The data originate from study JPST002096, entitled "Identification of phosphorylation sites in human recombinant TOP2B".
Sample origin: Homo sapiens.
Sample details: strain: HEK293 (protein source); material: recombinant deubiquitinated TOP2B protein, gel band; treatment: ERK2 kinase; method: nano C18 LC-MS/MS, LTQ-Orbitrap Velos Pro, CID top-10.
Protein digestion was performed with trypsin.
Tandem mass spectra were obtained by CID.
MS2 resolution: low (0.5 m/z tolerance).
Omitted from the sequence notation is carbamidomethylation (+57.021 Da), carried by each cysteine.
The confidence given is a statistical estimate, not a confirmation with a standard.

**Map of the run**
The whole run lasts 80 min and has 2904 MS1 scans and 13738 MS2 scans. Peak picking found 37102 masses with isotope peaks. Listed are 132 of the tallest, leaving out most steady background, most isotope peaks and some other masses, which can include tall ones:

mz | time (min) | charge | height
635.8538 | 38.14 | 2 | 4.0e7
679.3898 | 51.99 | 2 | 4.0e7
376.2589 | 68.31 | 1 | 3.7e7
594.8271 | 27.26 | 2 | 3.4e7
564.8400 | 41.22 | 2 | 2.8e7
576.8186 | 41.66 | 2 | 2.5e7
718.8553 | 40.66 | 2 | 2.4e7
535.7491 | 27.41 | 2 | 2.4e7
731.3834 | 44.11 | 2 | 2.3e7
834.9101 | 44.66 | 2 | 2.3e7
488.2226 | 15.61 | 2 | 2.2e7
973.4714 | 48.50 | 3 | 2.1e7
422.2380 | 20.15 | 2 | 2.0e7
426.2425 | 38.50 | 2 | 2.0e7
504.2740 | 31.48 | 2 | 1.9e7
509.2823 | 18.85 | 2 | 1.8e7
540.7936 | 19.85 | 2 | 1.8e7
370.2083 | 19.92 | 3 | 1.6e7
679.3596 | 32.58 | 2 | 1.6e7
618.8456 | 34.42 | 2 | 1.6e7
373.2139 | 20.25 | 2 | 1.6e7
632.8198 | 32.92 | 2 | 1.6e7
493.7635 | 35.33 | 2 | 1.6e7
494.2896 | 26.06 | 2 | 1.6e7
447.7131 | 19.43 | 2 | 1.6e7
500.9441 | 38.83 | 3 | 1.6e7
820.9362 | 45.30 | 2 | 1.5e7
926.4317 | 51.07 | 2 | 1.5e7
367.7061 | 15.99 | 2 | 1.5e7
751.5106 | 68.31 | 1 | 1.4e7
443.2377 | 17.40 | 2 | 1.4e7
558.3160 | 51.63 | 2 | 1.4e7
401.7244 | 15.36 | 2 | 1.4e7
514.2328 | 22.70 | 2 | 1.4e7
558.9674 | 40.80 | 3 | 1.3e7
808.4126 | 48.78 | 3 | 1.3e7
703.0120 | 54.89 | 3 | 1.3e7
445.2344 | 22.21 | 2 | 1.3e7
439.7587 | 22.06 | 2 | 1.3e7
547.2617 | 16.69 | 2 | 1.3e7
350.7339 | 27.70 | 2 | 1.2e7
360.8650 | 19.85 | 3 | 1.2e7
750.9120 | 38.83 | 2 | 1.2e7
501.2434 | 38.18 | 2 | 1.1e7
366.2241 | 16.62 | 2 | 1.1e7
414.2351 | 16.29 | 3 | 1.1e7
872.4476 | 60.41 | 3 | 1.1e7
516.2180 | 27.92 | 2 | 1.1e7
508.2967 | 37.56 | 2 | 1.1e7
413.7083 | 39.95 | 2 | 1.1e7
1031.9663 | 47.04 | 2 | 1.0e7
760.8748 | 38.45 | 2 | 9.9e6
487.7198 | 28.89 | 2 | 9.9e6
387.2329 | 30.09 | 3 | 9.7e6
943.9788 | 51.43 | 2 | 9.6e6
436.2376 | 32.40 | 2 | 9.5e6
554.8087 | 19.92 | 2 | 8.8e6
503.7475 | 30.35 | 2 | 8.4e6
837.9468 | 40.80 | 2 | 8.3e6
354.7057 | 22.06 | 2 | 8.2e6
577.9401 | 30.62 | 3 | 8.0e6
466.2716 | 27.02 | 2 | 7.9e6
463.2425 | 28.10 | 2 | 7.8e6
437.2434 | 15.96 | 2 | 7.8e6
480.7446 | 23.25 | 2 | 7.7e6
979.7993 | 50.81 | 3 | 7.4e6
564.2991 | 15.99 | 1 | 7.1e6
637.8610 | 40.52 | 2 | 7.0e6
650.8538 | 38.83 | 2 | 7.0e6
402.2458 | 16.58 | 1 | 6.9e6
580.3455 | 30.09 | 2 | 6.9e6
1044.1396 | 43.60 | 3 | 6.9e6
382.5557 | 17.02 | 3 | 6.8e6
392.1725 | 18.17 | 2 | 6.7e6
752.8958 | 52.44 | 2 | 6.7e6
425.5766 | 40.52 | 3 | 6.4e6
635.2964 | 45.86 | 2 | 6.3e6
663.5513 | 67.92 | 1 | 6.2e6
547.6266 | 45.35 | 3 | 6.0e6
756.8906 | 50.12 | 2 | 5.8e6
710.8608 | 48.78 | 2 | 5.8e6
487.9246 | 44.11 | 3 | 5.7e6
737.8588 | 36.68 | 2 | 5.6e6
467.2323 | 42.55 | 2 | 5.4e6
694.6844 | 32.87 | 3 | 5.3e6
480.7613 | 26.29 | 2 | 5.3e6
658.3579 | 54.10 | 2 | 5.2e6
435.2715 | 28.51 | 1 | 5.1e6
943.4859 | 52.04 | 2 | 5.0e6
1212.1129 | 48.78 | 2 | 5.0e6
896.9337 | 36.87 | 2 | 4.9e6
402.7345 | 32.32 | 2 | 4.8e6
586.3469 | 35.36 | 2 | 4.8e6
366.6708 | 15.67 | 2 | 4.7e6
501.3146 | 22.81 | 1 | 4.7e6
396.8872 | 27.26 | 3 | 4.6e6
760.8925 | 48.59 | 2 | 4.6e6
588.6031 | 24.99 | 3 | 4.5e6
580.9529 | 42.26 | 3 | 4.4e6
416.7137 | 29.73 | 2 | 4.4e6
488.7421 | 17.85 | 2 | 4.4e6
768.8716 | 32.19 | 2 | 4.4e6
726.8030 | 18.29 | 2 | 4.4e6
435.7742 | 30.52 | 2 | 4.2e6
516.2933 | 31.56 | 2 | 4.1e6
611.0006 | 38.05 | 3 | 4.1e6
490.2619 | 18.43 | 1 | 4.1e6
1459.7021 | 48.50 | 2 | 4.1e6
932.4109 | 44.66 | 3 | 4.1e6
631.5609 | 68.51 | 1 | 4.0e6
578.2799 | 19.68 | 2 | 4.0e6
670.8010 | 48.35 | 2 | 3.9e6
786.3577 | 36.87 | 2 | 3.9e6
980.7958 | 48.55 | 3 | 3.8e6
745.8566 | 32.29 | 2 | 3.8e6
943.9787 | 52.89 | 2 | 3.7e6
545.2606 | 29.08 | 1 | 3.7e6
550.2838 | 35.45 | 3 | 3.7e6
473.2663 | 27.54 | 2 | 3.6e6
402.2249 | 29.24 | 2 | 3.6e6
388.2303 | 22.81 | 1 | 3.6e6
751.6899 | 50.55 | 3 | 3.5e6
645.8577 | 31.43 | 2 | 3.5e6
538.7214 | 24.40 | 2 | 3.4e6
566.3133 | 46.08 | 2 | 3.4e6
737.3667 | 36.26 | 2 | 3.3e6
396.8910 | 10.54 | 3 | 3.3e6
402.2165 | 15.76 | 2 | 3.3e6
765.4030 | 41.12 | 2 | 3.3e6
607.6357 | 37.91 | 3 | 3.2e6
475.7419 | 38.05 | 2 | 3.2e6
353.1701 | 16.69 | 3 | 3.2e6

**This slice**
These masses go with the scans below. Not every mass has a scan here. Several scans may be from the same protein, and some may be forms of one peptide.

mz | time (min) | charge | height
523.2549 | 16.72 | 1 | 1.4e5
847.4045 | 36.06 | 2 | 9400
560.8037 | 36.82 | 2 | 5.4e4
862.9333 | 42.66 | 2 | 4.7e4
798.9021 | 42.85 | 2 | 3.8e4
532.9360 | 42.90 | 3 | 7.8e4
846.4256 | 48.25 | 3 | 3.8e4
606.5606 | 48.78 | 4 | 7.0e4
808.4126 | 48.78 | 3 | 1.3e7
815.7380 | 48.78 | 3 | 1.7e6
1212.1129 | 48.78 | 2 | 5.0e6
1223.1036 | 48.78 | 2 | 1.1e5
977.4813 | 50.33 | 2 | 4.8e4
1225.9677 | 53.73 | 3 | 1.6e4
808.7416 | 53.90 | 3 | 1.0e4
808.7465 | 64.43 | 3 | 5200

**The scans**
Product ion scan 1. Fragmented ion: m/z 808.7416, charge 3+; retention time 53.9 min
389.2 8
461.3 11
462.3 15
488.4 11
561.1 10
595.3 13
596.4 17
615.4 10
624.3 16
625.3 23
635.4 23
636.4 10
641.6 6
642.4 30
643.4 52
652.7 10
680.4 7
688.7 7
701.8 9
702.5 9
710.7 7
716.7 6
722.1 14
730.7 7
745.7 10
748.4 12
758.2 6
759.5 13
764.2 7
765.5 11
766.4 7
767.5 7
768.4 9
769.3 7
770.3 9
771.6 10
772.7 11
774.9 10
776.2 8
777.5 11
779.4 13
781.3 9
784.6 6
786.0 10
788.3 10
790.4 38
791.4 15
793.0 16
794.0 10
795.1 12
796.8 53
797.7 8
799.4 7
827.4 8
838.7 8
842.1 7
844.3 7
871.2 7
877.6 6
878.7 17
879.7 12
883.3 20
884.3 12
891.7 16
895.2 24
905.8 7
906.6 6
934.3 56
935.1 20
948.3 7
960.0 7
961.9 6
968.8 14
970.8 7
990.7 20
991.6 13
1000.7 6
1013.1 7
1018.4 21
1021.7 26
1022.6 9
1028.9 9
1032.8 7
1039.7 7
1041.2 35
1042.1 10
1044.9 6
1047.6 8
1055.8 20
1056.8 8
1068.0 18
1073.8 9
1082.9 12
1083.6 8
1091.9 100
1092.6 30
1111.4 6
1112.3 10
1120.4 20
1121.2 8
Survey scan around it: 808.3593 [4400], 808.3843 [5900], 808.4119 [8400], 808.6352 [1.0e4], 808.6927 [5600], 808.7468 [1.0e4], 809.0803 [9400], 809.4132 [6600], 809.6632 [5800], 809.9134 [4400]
Annotation:
- 389.2: y3
- 488.4: y4
- 635.4: y5
- 748.4: y6
- 877.6: y7
- 934.3: y8
- 1021.7: y9
- 1120.4: y10
- 596.4: y11++
- 1013.1: y18++
- 642.4: b6
- 827.4: b8
- 702.5: b13++
- 1018.4: b19++
- 790.4: y14-H2O++
- 625.3: b6-NH3
- 636.4: y5 13C
- 935.1: y8 13C
- 1022.6: y9 13C
- 1121.2: y10 13C
Peptide: GTIQELGQNQ[Deamidated]YAVSGEIFVVDR
Posterior probability: 55%
Other contenders: GTIQELGQN[Deamidated]QYAVSGEIFVVDR (40%)
Source protein: DNA topoisomerase 2-beta (TOP2B, Q02880)

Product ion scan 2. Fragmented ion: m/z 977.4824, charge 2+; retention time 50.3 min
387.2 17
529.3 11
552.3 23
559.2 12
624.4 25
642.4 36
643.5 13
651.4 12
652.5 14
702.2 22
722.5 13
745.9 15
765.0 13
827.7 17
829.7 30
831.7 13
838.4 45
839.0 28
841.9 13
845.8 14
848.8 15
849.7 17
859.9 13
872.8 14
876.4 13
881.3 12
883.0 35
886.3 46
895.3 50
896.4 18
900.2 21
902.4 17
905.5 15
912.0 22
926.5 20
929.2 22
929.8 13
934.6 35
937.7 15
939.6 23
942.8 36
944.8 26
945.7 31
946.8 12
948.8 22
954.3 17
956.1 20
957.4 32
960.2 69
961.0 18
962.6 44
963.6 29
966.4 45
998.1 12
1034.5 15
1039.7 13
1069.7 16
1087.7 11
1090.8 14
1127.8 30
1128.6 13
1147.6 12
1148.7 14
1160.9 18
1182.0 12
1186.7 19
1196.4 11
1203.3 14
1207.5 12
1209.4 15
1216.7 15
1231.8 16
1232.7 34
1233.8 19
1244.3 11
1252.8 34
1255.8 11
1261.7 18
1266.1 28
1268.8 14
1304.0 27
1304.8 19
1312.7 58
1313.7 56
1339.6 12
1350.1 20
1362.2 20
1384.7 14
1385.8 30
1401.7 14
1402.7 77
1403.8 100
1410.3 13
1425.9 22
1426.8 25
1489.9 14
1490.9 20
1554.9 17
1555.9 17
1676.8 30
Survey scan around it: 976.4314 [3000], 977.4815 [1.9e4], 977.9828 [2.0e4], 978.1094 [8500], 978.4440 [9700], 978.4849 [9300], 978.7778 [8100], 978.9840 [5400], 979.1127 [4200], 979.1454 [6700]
Annotation:
- 552.3: y5
- 651.4: y6
- 722.5: y7
- 1255.8: y11
- 1312.7: y12
- 1554.9: y14
- 529.3: b5
- 642.4: b6
- 1069.7: b10
- 1232.7: b11
- 1402.7: b13
- 1489.9: b14
- 624.4: b6-H2O
- 1384.7: b13-H2O
- 643.5: b6 13C
- 1233.8: b11 13C
- 1313.7: y12 13C
- 1555.9: y14 13C
Peptide: GTIQELGQNQYAVSGEIF
Posterior probability: 99%
Other contenders: -
Source protein: DNA topoisomerase 2-beta (TOP2B, Q02880)

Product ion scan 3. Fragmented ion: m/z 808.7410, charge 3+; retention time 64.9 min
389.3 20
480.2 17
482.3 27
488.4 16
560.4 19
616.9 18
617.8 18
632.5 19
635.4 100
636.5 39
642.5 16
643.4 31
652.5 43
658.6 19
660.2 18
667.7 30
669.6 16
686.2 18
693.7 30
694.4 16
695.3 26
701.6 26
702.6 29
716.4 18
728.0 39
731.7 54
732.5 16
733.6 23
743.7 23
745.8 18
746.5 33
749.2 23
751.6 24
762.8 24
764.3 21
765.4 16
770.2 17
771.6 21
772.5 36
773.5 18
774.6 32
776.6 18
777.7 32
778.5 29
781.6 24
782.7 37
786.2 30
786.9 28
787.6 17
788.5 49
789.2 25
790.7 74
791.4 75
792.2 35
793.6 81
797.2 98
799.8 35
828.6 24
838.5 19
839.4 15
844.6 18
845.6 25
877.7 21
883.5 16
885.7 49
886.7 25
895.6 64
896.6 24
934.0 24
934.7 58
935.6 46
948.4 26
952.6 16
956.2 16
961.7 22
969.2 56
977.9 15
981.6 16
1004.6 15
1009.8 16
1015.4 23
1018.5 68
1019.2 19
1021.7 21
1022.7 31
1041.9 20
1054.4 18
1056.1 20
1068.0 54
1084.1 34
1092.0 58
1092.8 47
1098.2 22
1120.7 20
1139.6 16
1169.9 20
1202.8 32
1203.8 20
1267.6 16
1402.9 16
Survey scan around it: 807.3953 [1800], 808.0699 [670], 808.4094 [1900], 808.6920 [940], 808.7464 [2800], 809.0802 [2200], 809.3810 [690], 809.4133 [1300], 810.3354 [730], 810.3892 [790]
Annotation:
- 389.3: y3
- 488.4: y4
- 635.4: y5
- 877.7: y7
- 934.7: y8
- 1120.7: y10
- 799.8: y14++
- 642.5: b6
- 702.6: b13++
- 745.8: b14++
- 774.6: b15++
- 895.6: b17++
- 969.2: b18++
- 1018.5: b19++
- 1068.0: b20++
- 636.5: y5 13C
Peptide: GTIQELGQNQ[Deamidated]YAVSGEIFVVDR
Posterior probability: 25%
Other contenders: GTIQELGQ[Deamidated]NQYAVSGEIFVVDR (20%); GTIQELGQN[Deamidated]QYAVSGEIFVVDR (20%); GTIQ[Deamidated]ELGQNQYAVSGEIFVVDR (10%)
Source protein: DNA topoisomerase 2-beta (TOP2B, Q02880)

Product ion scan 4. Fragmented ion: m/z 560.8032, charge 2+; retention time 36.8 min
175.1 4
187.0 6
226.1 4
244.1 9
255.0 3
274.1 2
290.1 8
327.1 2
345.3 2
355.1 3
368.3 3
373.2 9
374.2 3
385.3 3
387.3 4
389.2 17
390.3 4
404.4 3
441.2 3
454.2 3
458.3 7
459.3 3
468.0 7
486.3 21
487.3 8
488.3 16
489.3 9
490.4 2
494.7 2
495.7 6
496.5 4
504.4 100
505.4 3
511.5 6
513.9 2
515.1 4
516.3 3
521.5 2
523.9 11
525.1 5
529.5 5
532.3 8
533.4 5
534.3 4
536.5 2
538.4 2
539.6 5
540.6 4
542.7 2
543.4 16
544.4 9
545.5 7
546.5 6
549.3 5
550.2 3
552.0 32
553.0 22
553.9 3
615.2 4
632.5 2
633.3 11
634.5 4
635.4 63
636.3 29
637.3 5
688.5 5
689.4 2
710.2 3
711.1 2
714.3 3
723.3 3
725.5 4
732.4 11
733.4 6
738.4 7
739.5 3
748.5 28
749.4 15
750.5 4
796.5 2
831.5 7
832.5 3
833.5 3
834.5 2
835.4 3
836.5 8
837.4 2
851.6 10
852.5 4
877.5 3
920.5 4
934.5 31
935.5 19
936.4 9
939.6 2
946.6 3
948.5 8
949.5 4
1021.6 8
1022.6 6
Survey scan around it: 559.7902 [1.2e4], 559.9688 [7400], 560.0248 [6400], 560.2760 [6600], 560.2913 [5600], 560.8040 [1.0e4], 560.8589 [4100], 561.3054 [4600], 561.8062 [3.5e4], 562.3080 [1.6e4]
Annotation:
- 175.1: y1
- 290.1: y2
- 389.2: y3
- 488.3: y4
- 635.4: y5
- 748.5: y6
- 877.5: y7
- 934.5: y8
- 1021.6: y9
- 187.0: b2
- 244.1: b3
- 373.2: b4
- 486.3: b5
- 633.3: b6
- 732.4: b7
- 831.5: b8
- 946.6: b9
- 226.1: b3-H2O
- 355.1: b4-H2O
- 345.3: a4
- 552.0: parent-H2O++
- 374.2: b4 13C
- 390.3: y3 13C
- 487.3: b5 13C
- 634.5: b6 13C
- 636.3: y5 13C
- 733.4: b7 13C
- 749.4: y6 13C
- 832.5: b8 13C
- 935.5: y8 13C
- 1022.6: y9 13C
Peptide: VSGEIFVVDR
Posterior probability: 99%
Other contenders: -
Source protein: DNA topoisomerase 2-beta (TOP2B, Q02880)

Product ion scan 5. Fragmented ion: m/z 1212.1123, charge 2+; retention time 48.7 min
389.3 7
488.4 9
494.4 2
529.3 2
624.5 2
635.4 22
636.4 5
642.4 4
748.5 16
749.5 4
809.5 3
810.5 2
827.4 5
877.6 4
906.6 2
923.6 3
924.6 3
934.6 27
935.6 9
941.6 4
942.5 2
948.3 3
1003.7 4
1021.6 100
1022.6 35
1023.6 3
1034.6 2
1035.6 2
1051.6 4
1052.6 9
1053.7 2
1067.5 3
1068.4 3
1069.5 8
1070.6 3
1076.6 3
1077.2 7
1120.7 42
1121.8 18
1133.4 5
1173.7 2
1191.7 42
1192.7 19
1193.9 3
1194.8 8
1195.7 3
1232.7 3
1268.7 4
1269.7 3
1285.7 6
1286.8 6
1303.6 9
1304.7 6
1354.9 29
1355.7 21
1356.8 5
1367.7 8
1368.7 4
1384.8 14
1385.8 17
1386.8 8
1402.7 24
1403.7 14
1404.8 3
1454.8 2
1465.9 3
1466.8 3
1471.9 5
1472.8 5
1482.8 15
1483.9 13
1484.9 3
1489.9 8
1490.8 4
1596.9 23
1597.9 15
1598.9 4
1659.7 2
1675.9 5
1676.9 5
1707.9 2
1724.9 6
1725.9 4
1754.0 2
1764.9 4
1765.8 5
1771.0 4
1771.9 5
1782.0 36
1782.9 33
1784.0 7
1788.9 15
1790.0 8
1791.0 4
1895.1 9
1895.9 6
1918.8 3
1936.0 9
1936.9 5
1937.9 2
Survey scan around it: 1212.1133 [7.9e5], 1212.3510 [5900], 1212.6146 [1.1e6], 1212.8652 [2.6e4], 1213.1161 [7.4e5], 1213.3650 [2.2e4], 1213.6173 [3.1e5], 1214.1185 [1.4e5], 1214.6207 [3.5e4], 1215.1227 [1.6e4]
Relative to scan 2, this peptide measures about 469.26 Da heavier. Shared peaks include that scan's b5, b6, b10, b11, b13 and b14. Shifted by that mass: scan 2's y5 to 1021.6 (y9 here), y6 to 1120.7 (y10 here), y7 to 1191.7 (y11 here), y11 to 1724.9 (y15 here), y12 to 1782.0 (y16 here).
Annotation:
- 389.3: y3
- 488.4: y4
- 635.4: y5
- 748.5: y6
- 877.6: y7
- 934.6: y8
- 1021.6: y9
- 1120.7: y10
- 1191.7: y11
- 1354.9: y12
- 1482.8: y13
- 1596.9: y14
- 1724.9: y15
- 1782.0: y16
- 1895.1: y17
- 1076.6: y19++
- 529.3: b5
- 642.4: b6
- 827.4: b8
- 941.6: b9
- 1069.5: b10
- 1232.7: b11
- 1303.6: b12
- 1402.7: b13
- 1489.9: b14
- 1675.9: b16
- 1788.9: b17
- 1936.0: b18
- 1173.7: y11-H2O
- 1465.9: y13-NH3
- 1707.9: y15-NH3
- 1764.9: y16-NH3
- 624.5: b6-H2O
- 809.5: b8-H2O
- 923.6: b9-H2O
- 1051.6: b10-H2O
- 1052.6: b10-NH3
- 1285.7: b12-H2O
- 1384.8: b13-H2O
- 1385.8: b13-NH3
- 1471.9: b14-H2O
- 1771.0: b17-H2O
- 636.4: y5 13C
- 749.5: y6 13C
- 935.6: y8 13C
- 942.5: b9 13C
- 1022.6: y9 13C
- 1053.7: b10-NH3 13C
- 1070.6: b10 13C
- 1121.8: y10 13C
- 1192.7: y11 13C
- 1304.7: b12 13C
- 1355.7: y12 13C
- 1386.8: b13-NH3 13C
- 1403.7: b13 13C
- 1466.8: y13-NH3 13C
- 1483.9: y13 13C
- 1490.8: b14 13C
- 1597.9: y14 13C
- 1676.9: b16 13C
- 1725.9: y15 13C
- 1765.8: y16-NH3 13C
- 1782.9: y16 13C
- 1790.0: b17 13C
- 1895.9: y17 13C
- 1936.9: b18 13C
Peptide: GTIQELGQNQYAVSGEIFVVDR
Posterior probability: 99%
Other contenders: -
Source protein: DNA topoisomerase 2-beta (TOP2B, Q02880)

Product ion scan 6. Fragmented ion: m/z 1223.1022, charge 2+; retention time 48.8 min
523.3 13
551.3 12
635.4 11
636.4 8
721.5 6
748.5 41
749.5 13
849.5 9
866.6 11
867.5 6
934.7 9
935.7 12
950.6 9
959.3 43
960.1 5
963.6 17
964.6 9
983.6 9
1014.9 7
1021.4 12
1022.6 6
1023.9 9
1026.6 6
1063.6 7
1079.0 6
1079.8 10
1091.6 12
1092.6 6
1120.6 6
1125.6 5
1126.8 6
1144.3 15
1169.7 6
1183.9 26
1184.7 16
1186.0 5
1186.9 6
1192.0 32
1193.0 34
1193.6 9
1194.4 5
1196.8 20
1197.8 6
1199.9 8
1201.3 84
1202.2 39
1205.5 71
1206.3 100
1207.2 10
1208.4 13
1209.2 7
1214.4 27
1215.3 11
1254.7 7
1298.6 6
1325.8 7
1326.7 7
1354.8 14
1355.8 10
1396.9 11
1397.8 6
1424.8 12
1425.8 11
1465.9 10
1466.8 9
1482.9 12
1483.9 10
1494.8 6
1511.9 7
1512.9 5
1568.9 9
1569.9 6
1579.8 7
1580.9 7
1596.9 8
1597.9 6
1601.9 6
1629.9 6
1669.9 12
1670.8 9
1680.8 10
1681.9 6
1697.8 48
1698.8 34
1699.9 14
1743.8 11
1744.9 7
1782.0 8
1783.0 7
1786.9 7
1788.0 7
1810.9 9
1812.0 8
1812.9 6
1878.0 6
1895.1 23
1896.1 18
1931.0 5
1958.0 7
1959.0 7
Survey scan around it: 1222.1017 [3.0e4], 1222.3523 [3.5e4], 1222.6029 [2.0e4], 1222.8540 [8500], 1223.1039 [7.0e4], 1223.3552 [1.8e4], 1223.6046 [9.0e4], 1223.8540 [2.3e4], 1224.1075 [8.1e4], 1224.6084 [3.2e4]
Compared with scan 5, this peptide measures about 21.98 Da heavier. Shared peaks include scan 5's y6, y8, y10, y12, y13, y14, y16 and y17. Shifted by that mass: scan 5's b5 to 551.3, b8 to 849.5, b9 to 963.6, b10 to 1091.6, b11 to 1254.7.
Annotation:
- 635.4: y5
- 748.5: y6
- 934.7: y8
- 1120.6: y10
- 1354.8: y12
- 1482.9: y13
- 1596.9: y14
- 1782.0: y16
- 1895.1: y17
- 1023.9: y18++
- 1144.3: y20++
- 551.3: b5
- 721.5: b7
- 849.5: b8
- 963.6: b9
- 1091.6: b10
- 1254.7: b11
- 1325.8: b12
- 1424.8: b13
- 1511.9: b14
- 1568.9: b15
- 1697.8: b16
- 1810.9: b17
- 1958.0: b18
- 1465.9: y13-NH3
- 1579.8: y14-NH3
- 1878.0: y17-NH3
- 1494.8: b14-NH3
- 1680.8: b16-NH3
- 523.3: a5
- 935.7: a9
- 1063.6: a10
- 1669.9: a16
- 1214.4: parent-H2O++
- 749.5: y6 13C
- 964.6: b9 13C
- 1092.6: b10 13C
- 1326.7: b12 13C
- 1355.8: y12 13C
- 1425.8: b13 13C
- 1466.8: y13-NH3 13C
- 1483.9: y13 13C
- 1512.9: b14 13C
- 1569.9: b15 13C
- 1580.9: y14-NH3 13C
- 1597.9: y14 13C
- 1681.9: b16-NH3 13C
- 1698.8: b16 13C
- 1812.0: b17 13C
- 1896.1: y17 13C
- 1959.0: b18 13C
Peptide: GTIQELGQNQYAVSGEIFVVDR + a sodium ion in place of a proton (+21.982 Da) (site open)
Posterior probability: 90%
Other contenders: -
Source protein: DNA topoisomerase 2-beta (TOP2B, Q02880)

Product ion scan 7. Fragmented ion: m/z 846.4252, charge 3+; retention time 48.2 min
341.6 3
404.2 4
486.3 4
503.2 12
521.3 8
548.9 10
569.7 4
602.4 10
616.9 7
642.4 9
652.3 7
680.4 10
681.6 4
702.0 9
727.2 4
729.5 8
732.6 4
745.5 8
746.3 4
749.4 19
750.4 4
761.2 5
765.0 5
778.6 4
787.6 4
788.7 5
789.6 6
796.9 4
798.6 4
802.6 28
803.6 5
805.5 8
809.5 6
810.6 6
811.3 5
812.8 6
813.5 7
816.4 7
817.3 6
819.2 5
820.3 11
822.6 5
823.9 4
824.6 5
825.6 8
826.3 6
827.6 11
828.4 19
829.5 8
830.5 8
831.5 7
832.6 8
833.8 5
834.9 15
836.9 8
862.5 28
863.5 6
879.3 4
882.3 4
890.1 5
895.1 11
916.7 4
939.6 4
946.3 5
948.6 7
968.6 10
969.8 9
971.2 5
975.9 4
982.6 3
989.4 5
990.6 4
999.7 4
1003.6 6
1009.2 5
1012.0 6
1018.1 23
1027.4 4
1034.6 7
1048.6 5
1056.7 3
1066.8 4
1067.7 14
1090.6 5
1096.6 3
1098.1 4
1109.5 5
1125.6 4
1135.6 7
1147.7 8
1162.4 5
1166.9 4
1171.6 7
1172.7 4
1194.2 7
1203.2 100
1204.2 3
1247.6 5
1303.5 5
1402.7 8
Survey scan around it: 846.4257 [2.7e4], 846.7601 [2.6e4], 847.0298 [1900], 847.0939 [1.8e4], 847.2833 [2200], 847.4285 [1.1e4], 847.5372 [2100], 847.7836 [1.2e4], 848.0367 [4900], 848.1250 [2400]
Compared with scan 5, this peptide measures about 114.04 Da heavier. Recurring here: that scan's b6 and b13. Moved by the same mass: scan 5's y3 to 503.2 (y4 here), y4 to 602.4 (y5 here), y5 to 749.4 (y6 here), y6 to 862.5 (y7 here), y8 to 1048.6 (y9 here).
Annotation:
- 404.2: y3
- 503.2: y4
- 602.4: y5
- 749.4: y6
- 862.5: y7
- 1048.6: y9
- 1135.6: y10
- 948.6: y17++
- 642.4: b6
- 1402.7: b13
- 702.0: b13++
- 745.5: b14++
- 895.1: b17++
- 968.6: b18++
- 1018.1: b19++
- 1067.7: b20++
- 1203.2: b22++
- 486.3: y4-NH3
- 750.4: y6 13C
- 863.5: y7 13C
Peptide: GTIQELGQNQYAVSGEIFVVDRN
Posterior probability: 99%
Other contenders: -
Source protein: DNA topoisomerase 2-beta (TOP2B, Q02880)

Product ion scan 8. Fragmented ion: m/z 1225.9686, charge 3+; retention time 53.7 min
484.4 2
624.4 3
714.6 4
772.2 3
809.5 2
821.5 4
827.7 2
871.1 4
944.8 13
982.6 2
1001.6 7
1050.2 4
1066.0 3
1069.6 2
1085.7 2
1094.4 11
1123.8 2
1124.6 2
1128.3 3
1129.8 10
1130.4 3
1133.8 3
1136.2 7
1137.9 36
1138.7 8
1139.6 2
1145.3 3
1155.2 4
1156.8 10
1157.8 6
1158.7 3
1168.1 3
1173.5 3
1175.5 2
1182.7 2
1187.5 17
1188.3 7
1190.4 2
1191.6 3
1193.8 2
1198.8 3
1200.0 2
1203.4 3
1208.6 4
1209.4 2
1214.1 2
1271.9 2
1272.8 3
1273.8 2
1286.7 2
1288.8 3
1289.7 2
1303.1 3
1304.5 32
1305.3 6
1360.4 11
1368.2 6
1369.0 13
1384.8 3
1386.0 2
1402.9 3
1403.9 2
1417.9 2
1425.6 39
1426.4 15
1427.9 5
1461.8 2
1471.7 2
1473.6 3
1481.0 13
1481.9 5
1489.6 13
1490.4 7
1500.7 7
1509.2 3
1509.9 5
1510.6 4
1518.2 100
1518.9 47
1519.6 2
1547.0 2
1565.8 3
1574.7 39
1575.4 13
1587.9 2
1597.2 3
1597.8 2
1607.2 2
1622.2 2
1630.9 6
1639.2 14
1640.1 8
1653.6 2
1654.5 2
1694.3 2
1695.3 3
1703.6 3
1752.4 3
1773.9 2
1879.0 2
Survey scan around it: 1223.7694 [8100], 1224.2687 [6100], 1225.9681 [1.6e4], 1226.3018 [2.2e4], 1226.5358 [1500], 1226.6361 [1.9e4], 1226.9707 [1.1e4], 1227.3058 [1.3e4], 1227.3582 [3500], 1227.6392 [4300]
Compared with scan 7, this peptide measures about 1138.63 Da heavier. The peaks in common include scan 7's b13 and b22++. Shifted by that mass, divided by the ion's charge: scan 7's y17++ to 1518.2 (y27++ here).
Annotation:
- 1156.8: y10
- 1427.9: y12
- 821.5: y14++
- 1094.4: y19++
- 1137.9: y20++
- 1187.5: y21++
- 1304.5: y23++
- 1368.2: y24++
- 1518.2: y27++
- 1574.7: y28++
- 1639.2: y29++
- 1069.6: b10
- 1402.9: b13
- 1203.4: b22++
- 1653.6: b30++
- 1471.7: b14-H2O
- 1518.9: a15
- 1425.6: y25++ or b26++
- 1489.6: b14 or y26++
- 1157.8: y10 13C
- 1403.9: b13 13C
Peptide: GTIQELGQNQYAVSGEIFVVDRN[Deamidated]TVEITELPVR
Posterior probability: 95%
Other contenders: -
Source protein: DNA topoisomerase 2-beta (TOP2B, Q02880)

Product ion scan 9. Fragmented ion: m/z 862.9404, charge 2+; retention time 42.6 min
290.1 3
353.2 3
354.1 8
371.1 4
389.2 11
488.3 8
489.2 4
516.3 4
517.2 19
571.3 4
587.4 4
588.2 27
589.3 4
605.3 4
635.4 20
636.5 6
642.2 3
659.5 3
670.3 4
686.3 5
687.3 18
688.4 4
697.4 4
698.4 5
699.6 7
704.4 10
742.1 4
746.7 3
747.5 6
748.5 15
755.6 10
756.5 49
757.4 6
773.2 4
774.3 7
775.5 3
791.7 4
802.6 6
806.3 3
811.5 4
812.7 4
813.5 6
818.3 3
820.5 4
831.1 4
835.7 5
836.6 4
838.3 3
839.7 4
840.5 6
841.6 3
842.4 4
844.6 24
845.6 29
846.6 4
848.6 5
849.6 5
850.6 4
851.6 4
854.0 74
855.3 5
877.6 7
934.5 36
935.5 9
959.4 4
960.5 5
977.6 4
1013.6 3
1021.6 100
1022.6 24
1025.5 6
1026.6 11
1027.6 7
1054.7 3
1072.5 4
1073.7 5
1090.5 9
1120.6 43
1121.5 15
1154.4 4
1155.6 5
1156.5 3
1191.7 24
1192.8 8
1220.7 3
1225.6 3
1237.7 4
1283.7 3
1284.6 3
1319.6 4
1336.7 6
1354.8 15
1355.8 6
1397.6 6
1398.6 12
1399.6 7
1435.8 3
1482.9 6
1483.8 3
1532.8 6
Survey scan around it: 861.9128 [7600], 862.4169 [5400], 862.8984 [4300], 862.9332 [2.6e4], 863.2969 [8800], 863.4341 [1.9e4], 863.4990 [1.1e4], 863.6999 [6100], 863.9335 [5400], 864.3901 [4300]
Against scan 4, the neutral mass is about 604.27 Da heavier. Recurring here: scan 4's y3, y4, y5, y6, y7, y8 and y9. Moved by the same mass: that scan's b4 to 977.6 (b9 here), b5 to 1090.5 (b10 here), b6 to 1237.7 (b11 here), b7 to 1336.7 (b12 here), b8 to 1435.8 (b13 here).
Annotation:
- 389.2: y3
- 488.3: y4
- 635.4: y5
- 748.5: y6
- 877.6: y7
- 934.5: y8
- 1021.6: y9
- 1120.6: y10
- 1191.7: y11
- 1354.8: y12
- 371.1: b3
- 605.3: b5
- 704.4: b6
- 977.6: b9
- 1090.5: b10
- 1237.7: b11
- 1336.7: b12
- 1435.8: b13
- 353.2: b3-H2O
- 354.1: b3-NH3
- 516.3: b4-H2O
- 517.2: b4-NH3
- 588.2: b5-NH3
- 686.3: b6-H2O
- 687.3: b6-NH3
- 774.3: b7-NH3
- 959.4: b9-H2O
- 960.5: b9-NH3
- 1072.5: b10-H2O
- 1319.6: b12-NH3
- 1532.8: b14-H2O
- 854.0: parent-H2O++
- 589.3: b5-NH3 13C
- 636.5: y5 13C
- 688.4: b6-NH3 13C
- 775.5: b7-NH3 13C
- 935.5: y8 13C
- 1022.6: y9 13C
- 1121.5: y10 13C
- 1192.8: y11 13C
- 1355.8: y12 13C
Peptide: QNQYAVSGEIFVVDR
Posterior probability: 90%
Other contenders: -
Source protein: DNA topoisomerase 2-beta (TOP2B, Q02880)

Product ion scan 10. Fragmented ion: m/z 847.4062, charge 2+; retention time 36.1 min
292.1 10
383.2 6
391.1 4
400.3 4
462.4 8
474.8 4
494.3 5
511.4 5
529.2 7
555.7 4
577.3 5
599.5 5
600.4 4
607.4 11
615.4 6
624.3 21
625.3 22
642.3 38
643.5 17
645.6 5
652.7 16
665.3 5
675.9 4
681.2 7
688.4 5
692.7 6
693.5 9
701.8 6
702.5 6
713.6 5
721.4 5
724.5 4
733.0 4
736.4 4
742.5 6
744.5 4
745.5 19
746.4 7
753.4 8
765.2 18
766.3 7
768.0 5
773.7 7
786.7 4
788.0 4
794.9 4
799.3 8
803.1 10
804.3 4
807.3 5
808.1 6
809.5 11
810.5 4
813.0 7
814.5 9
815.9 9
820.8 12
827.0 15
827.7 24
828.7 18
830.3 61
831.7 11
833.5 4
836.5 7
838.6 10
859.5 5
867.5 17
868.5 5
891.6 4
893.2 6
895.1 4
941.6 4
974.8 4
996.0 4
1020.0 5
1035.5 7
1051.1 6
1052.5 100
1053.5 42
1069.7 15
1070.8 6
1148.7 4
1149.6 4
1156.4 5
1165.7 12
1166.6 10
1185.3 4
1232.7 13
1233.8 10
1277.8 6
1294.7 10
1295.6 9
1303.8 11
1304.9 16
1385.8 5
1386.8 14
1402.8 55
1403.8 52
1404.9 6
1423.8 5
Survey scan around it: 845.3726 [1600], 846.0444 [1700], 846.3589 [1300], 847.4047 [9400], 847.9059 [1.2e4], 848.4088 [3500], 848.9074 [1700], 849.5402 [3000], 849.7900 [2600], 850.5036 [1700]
Compared with scan 2, the neutral mass is about 260.15 Da lighter. Shared peaks include that scan's b6, b10, b11 and b13. Moved by the same mass: that scan's y5 to 292.1 (y3 here), y7 to 462.4 (y5 here), y12 to 1052.5 (y10 here), y14 to 1294.7 (y12 here).
Annotation:
- 292.1: y3
- 462.4: y5
- 625.3: y6
- 753.4: y7
- 867.5: y8
- 1052.5: y10
- 1165.7: y11
- 1294.7: y12
- 400.3: b4
- 642.3: b6
- 827.7: b8
- 941.6: b9
- 1069.7: b10
- 1232.7: b11
- 1303.8: b12
- 1402.8: b13
- 607.4: y6-H2O
- 736.4: y7-NH3
- 1035.5: y10-NH3
- 1148.7: y11-NH3
- 383.2: b4-NH3
- 511.4: b5-H2O
- 624.3: b6-H2O
- 809.5: b8-H2O
- 1385.8: b13-NH3
- 838.6: parent-H2O++
- 643.5: b6 13C
- 868.5: y8 13C
- 1053.5: y10 13C
- 1070.8: b10 13C
- 1166.6: y11 13C
- 1233.8: b11 13C
- 1295.6: y12 13C
- 1403.8: b13 13C
Peptide: GTIQELGQNQYAVSGE
Posterior probability: 99%
Other contenders: -
Source protein: DNA topoisomerase 2-beta (TOP2B, Q02880)

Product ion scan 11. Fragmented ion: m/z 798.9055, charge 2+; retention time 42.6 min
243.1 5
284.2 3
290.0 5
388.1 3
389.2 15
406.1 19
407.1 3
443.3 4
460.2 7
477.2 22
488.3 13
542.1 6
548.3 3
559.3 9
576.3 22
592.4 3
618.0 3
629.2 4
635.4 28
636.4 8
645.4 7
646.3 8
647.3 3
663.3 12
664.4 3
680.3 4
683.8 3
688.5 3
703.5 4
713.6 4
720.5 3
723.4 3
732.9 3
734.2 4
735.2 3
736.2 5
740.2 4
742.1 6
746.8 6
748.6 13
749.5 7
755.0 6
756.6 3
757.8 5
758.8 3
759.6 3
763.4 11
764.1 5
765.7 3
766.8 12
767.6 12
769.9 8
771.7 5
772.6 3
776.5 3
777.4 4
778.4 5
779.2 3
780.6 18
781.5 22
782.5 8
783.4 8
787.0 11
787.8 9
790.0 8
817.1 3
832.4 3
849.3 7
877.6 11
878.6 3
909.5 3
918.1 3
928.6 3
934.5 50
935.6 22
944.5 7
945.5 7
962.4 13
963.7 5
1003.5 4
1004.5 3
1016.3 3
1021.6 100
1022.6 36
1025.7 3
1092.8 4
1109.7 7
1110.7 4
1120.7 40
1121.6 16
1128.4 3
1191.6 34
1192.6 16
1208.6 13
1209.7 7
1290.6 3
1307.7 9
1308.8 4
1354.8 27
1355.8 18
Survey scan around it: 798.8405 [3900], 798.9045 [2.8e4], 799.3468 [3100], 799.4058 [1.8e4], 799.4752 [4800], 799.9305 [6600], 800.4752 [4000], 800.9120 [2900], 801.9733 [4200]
Relative to scan 9, the neutral mass is about 128.07 Da lighter. The peaks in common include that scan's y5, y6, y7, y8, y9, y10, y11 and y12. Moved by the same mass: that scan's b3 to 243.1 (b2 here), b5 to 477.2 (b4 here), b6 to 576.3 (b5 here), b9 to 849.3 (b8 here), b10 to 962.4 (b9 here).
Annotation:
- 488.3: y4
- 635.4: y5
- 748.6: y6
- 877.6: y7
- 934.5: y8
- 1021.6: y9
- 1120.7: y10
- 1191.6: y11
- 1354.8: y12
- 243.1: b2
- 406.1: b3
- 477.2: b4
- 576.3: b5
- 663.3: b6
- 720.5: b7
- 849.3: b8
- 962.4: b9
- 1109.7: b10
- 1208.6: b11
- 1307.7: b12
- 1003.5: y9-H2O
- 460.2: b4-NH3
- 559.3: b5-NH3
- 645.4: b6-H2O
- 646.3: b6-NH3
- 832.4: b8-NH3
- 944.5: b9-H2O
- 1290.6: b12-NH3
- 548.3: a5
- 389.2: y3 or b3-NH3
- 407.1: b3 13C
- 636.4: y5 13C
- 647.3: b6-NH3 13C
- 664.4: b6 13C
- 749.5: y6 13C
- 878.6: y7 13C
- 935.6: y8 13C
- 1022.6: y9 13C
- 1110.7: b10 13C
- 1121.6: y10 13C
- 1192.6: y11 13C
- 1209.7: b11 13C
- 1308.8: b12 13C
- 1355.8: y12 13C
Peptide: NQYAVSGEIFVVDR
Posterior probability: 99%
Other contenders: -
Source protein: DNA topoisomerase 2-beta (TOP2B, Q02880)

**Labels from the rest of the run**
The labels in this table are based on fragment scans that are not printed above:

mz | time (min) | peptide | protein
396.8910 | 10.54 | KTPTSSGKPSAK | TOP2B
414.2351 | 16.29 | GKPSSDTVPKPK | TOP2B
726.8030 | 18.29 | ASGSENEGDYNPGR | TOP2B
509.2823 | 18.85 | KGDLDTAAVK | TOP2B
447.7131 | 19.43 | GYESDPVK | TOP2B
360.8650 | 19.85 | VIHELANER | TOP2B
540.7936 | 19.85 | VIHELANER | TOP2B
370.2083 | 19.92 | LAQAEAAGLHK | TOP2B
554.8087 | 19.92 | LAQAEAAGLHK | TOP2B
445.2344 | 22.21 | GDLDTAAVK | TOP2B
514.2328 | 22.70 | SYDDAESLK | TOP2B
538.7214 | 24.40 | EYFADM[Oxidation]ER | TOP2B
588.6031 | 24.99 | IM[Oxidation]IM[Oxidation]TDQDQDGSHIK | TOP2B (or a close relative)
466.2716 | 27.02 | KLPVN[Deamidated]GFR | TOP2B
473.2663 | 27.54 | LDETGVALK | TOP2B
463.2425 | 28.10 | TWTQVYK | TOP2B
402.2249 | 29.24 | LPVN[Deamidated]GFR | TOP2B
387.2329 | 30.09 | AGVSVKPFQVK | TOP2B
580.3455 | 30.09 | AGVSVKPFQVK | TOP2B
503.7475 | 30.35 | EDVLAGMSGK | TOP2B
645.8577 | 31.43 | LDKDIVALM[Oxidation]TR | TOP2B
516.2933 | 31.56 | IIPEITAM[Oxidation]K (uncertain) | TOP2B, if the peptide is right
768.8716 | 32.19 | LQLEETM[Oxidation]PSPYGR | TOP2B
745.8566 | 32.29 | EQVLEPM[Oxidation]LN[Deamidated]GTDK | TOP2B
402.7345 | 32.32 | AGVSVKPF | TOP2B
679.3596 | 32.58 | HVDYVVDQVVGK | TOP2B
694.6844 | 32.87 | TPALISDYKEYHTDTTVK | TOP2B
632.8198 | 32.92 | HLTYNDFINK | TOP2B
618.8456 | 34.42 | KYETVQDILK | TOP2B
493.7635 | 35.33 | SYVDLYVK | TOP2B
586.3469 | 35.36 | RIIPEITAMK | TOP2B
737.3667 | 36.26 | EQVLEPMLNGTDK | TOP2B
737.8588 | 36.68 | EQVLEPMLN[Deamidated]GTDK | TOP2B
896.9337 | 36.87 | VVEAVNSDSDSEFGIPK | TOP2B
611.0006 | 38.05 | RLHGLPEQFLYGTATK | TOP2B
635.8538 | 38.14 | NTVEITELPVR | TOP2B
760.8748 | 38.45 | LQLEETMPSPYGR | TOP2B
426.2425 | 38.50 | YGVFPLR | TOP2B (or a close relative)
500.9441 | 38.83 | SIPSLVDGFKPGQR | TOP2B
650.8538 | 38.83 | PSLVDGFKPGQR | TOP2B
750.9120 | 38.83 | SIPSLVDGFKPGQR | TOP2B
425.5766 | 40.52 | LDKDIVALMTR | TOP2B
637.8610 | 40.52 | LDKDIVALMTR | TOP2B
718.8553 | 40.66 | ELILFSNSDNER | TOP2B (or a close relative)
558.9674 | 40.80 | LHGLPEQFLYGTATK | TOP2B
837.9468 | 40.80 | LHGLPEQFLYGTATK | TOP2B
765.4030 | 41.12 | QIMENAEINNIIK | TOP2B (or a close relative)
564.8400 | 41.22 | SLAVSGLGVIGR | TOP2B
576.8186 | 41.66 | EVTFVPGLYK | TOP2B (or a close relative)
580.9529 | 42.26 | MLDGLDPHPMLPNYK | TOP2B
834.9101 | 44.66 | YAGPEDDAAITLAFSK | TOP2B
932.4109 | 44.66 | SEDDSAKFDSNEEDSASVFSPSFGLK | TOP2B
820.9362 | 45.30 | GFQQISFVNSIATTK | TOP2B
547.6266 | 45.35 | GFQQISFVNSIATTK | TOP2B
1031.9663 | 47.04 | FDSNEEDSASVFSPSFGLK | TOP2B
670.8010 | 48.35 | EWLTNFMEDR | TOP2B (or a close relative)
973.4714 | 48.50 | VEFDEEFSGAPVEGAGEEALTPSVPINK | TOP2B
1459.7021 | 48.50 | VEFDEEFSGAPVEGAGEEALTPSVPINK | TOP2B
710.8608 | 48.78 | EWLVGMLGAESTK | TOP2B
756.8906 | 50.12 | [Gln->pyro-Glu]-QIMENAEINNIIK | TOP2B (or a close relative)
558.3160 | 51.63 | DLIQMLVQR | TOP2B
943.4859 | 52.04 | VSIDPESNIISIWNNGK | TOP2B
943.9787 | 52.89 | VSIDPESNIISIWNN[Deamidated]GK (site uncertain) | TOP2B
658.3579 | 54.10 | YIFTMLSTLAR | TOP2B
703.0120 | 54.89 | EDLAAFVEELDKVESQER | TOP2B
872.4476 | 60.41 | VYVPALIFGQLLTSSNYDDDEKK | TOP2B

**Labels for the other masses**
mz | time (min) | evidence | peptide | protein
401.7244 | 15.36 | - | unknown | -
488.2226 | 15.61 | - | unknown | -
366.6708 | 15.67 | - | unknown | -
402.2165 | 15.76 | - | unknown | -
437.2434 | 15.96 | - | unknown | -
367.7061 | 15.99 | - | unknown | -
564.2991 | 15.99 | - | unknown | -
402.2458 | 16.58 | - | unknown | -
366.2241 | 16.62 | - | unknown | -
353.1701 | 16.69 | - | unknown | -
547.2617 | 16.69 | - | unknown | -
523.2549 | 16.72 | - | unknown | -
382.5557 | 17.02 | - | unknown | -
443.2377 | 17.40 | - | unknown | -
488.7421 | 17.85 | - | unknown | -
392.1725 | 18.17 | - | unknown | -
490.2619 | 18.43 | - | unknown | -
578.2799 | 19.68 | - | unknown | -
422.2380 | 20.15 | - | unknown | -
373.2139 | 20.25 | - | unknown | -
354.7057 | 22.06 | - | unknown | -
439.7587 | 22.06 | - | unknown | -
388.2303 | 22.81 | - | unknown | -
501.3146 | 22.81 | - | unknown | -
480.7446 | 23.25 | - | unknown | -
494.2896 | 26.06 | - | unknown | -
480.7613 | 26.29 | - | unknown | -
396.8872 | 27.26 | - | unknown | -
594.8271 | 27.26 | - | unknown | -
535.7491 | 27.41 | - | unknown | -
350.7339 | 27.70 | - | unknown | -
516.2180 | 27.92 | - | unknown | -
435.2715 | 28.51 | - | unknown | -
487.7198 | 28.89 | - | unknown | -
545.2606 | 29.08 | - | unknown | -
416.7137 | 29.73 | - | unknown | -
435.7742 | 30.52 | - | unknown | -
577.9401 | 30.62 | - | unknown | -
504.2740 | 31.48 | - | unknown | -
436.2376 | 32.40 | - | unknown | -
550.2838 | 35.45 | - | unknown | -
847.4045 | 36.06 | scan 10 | GTIQELGQNQYAVSGE | TOP2B
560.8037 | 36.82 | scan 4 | VSGEIFVVDR | TOP2B
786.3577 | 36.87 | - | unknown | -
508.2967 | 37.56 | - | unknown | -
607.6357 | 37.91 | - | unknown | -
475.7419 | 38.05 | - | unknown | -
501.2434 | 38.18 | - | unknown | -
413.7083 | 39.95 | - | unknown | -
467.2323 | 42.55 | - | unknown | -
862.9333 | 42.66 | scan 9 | QNQYAVSGEIFVVDR | TOP2B
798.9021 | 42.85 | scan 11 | NQYAVSGEIFVVDR | TOP2B
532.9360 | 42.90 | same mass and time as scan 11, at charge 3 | NQYAVSGEIFVVDR | TOP2B
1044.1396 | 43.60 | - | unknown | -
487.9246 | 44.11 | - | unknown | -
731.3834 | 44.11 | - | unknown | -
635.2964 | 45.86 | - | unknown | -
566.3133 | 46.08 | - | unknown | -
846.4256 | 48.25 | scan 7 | GTIQELGQNQYAVSGEIFVVDRN | TOP2B
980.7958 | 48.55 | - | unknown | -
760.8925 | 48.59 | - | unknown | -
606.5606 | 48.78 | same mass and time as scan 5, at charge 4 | GTIQELGQNQYAVSGEIFVVDR | TOP2B
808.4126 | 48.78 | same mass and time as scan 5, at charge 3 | GTIQELGQNQYAVSGEIFVVDR | TOP2B
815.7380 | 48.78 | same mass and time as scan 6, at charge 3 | GTIQELGQNQYAVSGEIFVVDR with a sodium ion in place of a proton (+21.982 Da); the site is not settled | TOP2B
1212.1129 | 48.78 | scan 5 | GTIQELGQNQYAVSGEIFVVDR | TOP2B
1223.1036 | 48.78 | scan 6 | GTIQELGQNQYAVSGEIFVVDR plus a sodium ion in place of a proton (+21.982 Da), site not determined | TOP2B
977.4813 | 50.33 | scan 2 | GTIQELGQNQYAVSGEIF | TOP2B
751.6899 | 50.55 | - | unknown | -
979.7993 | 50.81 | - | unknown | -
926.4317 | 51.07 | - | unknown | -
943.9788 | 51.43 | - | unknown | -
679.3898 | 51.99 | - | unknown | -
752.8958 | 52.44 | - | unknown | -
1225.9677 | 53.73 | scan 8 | GTIQELGQNQYAVSGEIFVVDRN[Deamidated]TVEITELPVR | TOP2B
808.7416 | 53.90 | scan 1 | GTIQELGQNQ[Deamidated]YAVSGEIFVVDR (site uncertain) | TOP2B
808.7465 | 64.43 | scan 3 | GTIQELGQNQ[Deamidated]YAVSGEIFVVDR (site uncertain) | TOP2B
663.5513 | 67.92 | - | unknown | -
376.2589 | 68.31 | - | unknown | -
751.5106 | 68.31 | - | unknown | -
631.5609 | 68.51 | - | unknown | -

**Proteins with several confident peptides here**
- Scans 1, 2, 3, 4, 5, 6, 7, 8, 9, 10 and 11: 8 peptides of DNA topoisomerase 2-beta (TOP2B, Q02880). These scans cover residues 918-950 of its 1626 residues.